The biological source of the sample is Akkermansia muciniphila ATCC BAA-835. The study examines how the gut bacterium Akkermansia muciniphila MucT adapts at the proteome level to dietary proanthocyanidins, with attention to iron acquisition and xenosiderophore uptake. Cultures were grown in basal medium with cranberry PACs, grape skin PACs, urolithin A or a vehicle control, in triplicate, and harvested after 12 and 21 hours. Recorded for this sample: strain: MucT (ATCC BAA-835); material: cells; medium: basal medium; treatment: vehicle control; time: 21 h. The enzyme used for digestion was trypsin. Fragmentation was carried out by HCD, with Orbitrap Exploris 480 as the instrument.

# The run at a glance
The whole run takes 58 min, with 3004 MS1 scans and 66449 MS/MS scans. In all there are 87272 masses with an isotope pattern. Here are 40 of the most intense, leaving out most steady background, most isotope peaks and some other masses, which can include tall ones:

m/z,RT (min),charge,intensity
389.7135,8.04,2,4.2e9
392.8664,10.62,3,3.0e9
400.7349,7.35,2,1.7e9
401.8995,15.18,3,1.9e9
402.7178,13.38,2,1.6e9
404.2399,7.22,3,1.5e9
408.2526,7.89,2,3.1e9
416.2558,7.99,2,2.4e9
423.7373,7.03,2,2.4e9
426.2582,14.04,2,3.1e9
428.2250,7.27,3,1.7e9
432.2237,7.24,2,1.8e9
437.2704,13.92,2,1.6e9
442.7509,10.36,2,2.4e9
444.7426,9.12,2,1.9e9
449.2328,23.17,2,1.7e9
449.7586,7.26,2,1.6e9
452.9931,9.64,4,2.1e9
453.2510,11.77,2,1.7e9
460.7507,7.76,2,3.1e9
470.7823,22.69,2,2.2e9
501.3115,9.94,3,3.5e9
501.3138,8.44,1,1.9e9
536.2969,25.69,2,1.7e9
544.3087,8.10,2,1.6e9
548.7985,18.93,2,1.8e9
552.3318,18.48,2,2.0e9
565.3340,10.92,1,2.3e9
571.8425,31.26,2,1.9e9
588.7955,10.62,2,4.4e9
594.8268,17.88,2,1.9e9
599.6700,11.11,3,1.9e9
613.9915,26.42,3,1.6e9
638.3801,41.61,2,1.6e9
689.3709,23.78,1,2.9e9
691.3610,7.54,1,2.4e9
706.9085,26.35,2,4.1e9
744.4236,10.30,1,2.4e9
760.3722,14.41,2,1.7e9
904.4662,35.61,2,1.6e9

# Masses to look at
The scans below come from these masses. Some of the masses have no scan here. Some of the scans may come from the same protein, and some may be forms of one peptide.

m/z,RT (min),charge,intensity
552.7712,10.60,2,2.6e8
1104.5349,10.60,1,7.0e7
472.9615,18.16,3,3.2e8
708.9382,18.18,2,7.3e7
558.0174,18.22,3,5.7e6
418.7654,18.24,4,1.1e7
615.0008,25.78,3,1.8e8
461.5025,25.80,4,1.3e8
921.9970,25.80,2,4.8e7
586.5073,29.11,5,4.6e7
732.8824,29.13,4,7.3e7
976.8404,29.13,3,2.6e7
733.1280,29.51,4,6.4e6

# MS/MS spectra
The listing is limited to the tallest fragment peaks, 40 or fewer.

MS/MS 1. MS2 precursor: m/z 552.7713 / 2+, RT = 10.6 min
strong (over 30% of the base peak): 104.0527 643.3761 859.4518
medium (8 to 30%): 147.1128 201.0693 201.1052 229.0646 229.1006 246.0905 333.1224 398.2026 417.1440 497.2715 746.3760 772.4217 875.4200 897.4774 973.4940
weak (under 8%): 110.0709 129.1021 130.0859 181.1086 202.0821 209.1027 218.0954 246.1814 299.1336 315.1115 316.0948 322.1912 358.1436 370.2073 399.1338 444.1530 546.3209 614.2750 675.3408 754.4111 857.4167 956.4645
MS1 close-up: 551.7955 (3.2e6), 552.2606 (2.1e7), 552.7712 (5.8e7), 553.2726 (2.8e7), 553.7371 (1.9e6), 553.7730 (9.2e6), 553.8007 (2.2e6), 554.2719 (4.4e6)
Fragment ions:
y6: 643.3761
Imm-M: 104.0527
y8: 859.4518
b2: 246.0905
y9: 973.4940
int. PSNV: 398.2026
y7: 772.4217
b2-NH3: 229.0646
int. PSNVV: 497.2715
b3: 333.1224
y1: 147.1128
y6++: 322.1912
int. PSN: 299.1336
y9-NH3: 956.4645
y7-H2O: 754.4111
b3-H2O: 315.1115
int. NS: 202.0821
y2: 246.1814
b3-NH3: 316.0948
y1-H2O: 129.1021
y5: 546.3209
b4-H2O: 444.1530
y1-NH3: 130.0859
a2: 218.0954
Putative peptide: MNSEPSNVVK (confidence 99%)

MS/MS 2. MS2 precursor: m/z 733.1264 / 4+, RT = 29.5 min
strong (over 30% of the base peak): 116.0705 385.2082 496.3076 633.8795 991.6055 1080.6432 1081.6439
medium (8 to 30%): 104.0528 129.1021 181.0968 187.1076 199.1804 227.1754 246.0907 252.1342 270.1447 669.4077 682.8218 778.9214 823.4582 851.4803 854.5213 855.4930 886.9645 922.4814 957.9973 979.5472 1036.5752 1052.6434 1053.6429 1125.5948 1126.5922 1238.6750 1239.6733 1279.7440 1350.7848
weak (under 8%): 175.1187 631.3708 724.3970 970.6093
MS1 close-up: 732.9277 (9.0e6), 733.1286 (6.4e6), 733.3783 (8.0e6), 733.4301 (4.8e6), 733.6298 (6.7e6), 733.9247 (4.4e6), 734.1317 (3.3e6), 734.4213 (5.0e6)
Fragment ions:
y8: 991.6055
y8++: 496.3076
Imm-M: 104.0528
b2: 246.0907
y21+++: 823.4582
y15++: 922.4814
y1: 175.1187
Putative peptide: MNSEPSNVVKFYN[Deamidated]GEQIPLELHKVR (confidence 45%); or MNSEPSNVVKFYNGEQ[Deamidated]IPLELHKVR (confidence 5%)

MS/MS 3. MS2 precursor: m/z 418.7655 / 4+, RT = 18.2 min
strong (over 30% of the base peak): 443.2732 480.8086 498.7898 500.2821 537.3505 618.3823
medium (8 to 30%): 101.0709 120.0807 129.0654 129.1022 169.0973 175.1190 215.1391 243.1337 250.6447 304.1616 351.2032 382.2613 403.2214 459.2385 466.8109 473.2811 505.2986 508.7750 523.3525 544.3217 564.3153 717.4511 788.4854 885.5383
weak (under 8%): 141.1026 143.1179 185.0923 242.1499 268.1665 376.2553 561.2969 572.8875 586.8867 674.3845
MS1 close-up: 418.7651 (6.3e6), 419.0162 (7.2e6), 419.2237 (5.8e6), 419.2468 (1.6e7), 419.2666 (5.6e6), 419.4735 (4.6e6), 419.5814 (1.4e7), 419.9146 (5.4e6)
Fragment ions:
b8++: 480.8086
y4: 500.2821
b9++: 537.3505
Imm-Q: 101.0709
y4++: 250.6447
b2-NH3++: 120.0807
y2: 304.1616
y1: 175.1190
y8-NH3++: 473.2811
b10++: 586.8867
Putative peptide: VRVVQKLHLVPVER (confidence 90%)
Probably mixed in: GAIEPAVLEKTK, charge 3, m/z 419.25; its peaks: b2 129.0654, b3 242.1499, y3 376.2553, y4 505.2986, y5 618.3823, y6 717.4511, y7 788.4854, y8 885.5383

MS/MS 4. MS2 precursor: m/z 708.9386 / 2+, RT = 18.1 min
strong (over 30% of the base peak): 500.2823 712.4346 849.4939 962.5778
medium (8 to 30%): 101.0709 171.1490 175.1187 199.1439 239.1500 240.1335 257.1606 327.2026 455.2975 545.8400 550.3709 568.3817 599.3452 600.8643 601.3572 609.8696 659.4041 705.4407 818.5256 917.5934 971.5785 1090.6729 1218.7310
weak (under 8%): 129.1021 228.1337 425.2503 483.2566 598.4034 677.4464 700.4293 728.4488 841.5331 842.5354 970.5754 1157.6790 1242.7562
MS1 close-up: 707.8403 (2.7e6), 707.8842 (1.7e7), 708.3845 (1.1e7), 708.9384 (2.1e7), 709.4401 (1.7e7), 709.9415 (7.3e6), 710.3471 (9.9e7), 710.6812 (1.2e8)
Fragment ions:
y7: 849.4939
y8: 962.5778
y4: 500.2823
y6: 712.4346
b5: 568.3817
y5: 599.3452
y10-NH3++: 601.3572
y10++: 609.8696
y9: 1090.6729
b8: 917.5934
b3: 327.2026
y9++: 545.8400
y1: 175.1187
y10-H2O++: 600.8643
b5-H2O: 550.3709
b7: 818.5256
a2: 171.1490
y11++: 659.4041
Imm-Q: 101.0709
b6: 705.4407
int. QK: 257.1606
y10: 1218.7310
b2: 199.1439
b4: 455.2975
precursor-NH3++: 700.4293
a6: 677.4464
y7++: 425.2503
y4-NH3: 483.2566
b11: 1242.7562
int. VQ: 228.1337
Putative peptide: VVQKLHLVPVER (confidence 99%)

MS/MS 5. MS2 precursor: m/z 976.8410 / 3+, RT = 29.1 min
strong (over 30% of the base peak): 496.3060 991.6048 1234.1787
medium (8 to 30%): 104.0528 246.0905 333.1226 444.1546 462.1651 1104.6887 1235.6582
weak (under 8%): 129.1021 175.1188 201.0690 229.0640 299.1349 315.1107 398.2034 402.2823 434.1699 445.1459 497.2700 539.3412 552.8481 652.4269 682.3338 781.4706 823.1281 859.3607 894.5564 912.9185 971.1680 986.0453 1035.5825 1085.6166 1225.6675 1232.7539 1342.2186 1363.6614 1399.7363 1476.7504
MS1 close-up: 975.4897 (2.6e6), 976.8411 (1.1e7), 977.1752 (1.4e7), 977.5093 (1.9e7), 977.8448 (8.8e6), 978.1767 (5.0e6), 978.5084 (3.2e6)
Compared with scan 1, the neutral mass is about 1823.97 Da heavier. Recurring here: that scan's b2 and b3. Shifted by that mass, divided by the ion's charge: that scan's y6++ to 1234.1787 (y21++ here).
Fragment ions:
y8: 991.6048
y21++: 1234.1787
y8++: 496.3060
b2: 246.0905
b4-H2O: 444.1546
Imm-M: 104.0528
b3: 333.1226
b4: 462.1651
y9: 1104.6887
y21-NH3++: 1225.6675
y5: 652.4269
y23++: 1342.2186
y4: 539.3412
b3-H2O: 315.1107
int. PSNV: 398.2034
y6: 781.4706
y16++: 986.0453
y17++: 1035.5825
b16++: 912.9185
y10: 1232.7539
y1: 175.1188
int. PSNVV: 497.2700
y7: 894.5564
y3: 402.2823
a4: 434.1699
y9++: 552.8481
precursor-NH3+++: 971.1680
b8: 859.3607
int. PSN: 299.1349
b2-NH3: 229.0640
Putative peptide: MNSEPSNVVKFYNGEQIPLELHKVR (confidence 99%)

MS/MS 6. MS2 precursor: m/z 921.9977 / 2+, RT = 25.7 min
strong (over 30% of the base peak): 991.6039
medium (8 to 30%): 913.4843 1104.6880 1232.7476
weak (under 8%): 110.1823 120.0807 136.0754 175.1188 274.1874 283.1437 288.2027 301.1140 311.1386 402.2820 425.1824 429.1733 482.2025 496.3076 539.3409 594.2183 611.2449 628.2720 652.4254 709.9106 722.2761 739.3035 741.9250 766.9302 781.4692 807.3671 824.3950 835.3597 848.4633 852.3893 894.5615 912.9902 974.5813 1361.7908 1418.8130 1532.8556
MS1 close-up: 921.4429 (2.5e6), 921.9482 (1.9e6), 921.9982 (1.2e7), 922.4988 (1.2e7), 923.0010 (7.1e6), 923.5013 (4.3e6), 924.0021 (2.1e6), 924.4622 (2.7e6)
Compared with scan 5, the neutral mass is about 1085.52 Da lighter. The peaks in common include that scan's y3, y4, y5, y6, y8, y8++, y9 and y10.
Fragment ions:
y8: 991.6039
y9: 1104.6880
y10: 1232.7476
precursor-NH3++: 913.4843
a2: 283.1437
y13++: 766.9302
y5: 652.4254
b6: 739.3035
y12: 1418.8130
b7: 852.3893
y4: 539.3409
int. NGEQ: 429.1733
precursor-H2O++: 912.9902
y1: 175.1188
Imm-F: 120.0807
b2: 311.1386
b5: 611.2449
b7-NH3: 835.3597
b6-NH3: 722.2761
y3: 402.2820
int. NGE: 301.1140
y13: 1532.8556
y6: 781.4692
y14++: 848.4633
Imm-Y: 136.0754
b3: 425.1824
y8++: 496.3076
y8-NH3: 974.5813
y2: 274.1874
y11: 1361.7908
y12++: 709.9106
b5-NH3: 594.2183
a7: 824.3950
b4: 482.2025
Putative peptide: FYNGEQIPLELHKVR (confidence 99%)

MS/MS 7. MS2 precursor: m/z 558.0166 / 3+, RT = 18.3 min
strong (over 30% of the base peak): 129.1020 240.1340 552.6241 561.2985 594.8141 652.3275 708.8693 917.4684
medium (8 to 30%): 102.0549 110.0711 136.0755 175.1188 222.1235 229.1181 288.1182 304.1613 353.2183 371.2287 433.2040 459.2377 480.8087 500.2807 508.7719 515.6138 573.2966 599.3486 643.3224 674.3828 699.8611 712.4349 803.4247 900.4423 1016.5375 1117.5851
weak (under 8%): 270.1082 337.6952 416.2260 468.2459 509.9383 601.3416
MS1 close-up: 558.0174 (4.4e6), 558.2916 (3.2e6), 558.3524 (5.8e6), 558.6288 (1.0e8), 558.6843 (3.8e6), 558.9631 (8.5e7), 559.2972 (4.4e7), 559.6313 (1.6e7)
Same neutral mass as scan 3, at another charge and at about the same time. The peaks in common include that scan's b8++, y1, y2 and y4.
Fragment ions:
y2: 304.1613
y1: 175.1188
y4: 500.2807
y6: 712.4349
Imm-E: 102.0549
Imm-H: 110.0711
b8++: 480.8087
y5: 599.3486
Putative peptide: VRVVQKLHLVPVER (confidence 90%)

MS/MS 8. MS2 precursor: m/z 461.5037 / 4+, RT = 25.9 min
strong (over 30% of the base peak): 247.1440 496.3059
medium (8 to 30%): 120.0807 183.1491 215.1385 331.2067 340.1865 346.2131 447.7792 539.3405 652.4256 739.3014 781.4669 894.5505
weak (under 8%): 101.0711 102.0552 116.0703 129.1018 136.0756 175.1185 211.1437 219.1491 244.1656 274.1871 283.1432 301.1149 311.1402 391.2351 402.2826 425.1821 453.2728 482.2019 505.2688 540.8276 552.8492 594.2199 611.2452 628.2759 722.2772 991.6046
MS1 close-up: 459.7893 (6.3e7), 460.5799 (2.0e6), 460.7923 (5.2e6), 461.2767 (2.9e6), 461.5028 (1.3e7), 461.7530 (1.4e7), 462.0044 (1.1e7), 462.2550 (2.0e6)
Same neutral mass as scan 6, at another charge and at about the same time. The peaks in common include scan 6's y1, y2, y3, y4, y5, y6, y8 and y8++.
Fragment ions:
y8++: 496.3059
y6: 781.4669
y8+++: 331.2067
int. IP-CO: 183.1491
y7++: 447.7792
y4: 539.3405
y5: 652.4256
y7: 894.5505
int. PLE: 340.1865
Imm-F: 120.0807
b6: 739.3014
int. IP: 211.1437
a2: 283.1432
y3: 402.2826
b5: 611.2452
Imm-Q: 101.0711
y6++: 391.2351
y1: 175.1185
Imm-Y: 136.0756
b6-NH3: 722.2772
Imm-E: 102.0552
b5-NH3: 594.2199
int. NGE: 301.1149
int. IPLE: 453.2728
y9++: 552.8492
y8: 991.6046
y2: 274.1871
b3: 425.1821
b4: 482.2019
b2: 311.1402
Putative peptide: FYNGEQIPLELHKVR (confidence 99%)

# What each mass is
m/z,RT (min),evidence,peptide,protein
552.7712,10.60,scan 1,MNSEPSNVVK,Tryptophanase (B2UP35)
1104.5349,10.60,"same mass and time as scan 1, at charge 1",MNSEPSNVVK,Tryptophanase (B2UP35)
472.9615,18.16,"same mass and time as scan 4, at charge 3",VVQKLHLVPVER,Tryptophanase (B2UP35)
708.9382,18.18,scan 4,VVQKLHLVPVER,Tryptophanase (B2UP35)
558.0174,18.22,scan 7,VRVVQKLHLVPVER,Tryptophanase (B2UP35)
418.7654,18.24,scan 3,VRVVQKLHLVPVER,Tryptophanase (B2UP35)
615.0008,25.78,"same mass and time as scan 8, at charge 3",FYNGEQIPLELHKVR,Tryptophanase (B2UP35)
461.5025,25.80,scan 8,FYNGEQIPLELHKVR,Tryptophanase (B2UP35)
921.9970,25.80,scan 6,FYNGEQIPLELHKVR,Tryptophanase (B2UP35)
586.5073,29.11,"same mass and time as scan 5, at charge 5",MNSEPSNVVKFYNGEQIPLELHKVR,Tryptophanase (B2UP35)
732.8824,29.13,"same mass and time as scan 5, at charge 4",MNSEPSNVVKFYNGEQIPLELHKVR,Tryptophanase (B2UP35)
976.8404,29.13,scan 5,MNSEPSNVVKFYNGEQIPLELHKVR,Tryptophanase (B2UP35)
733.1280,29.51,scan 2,MNSEPSNVVKFYN[Deamidated]GEQIPLELHKVR (only a guess),"Tryptophanase (B2UP35), if the peptide is right"

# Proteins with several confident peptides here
- Scans 1, 3, 4, 5, 6, 7 and 8: 5 peptides of Tryptophanase (Amuc_1995, B2UP35). These scans cover residues 1-37 of its 487 residues. Scan 2 may belong here too.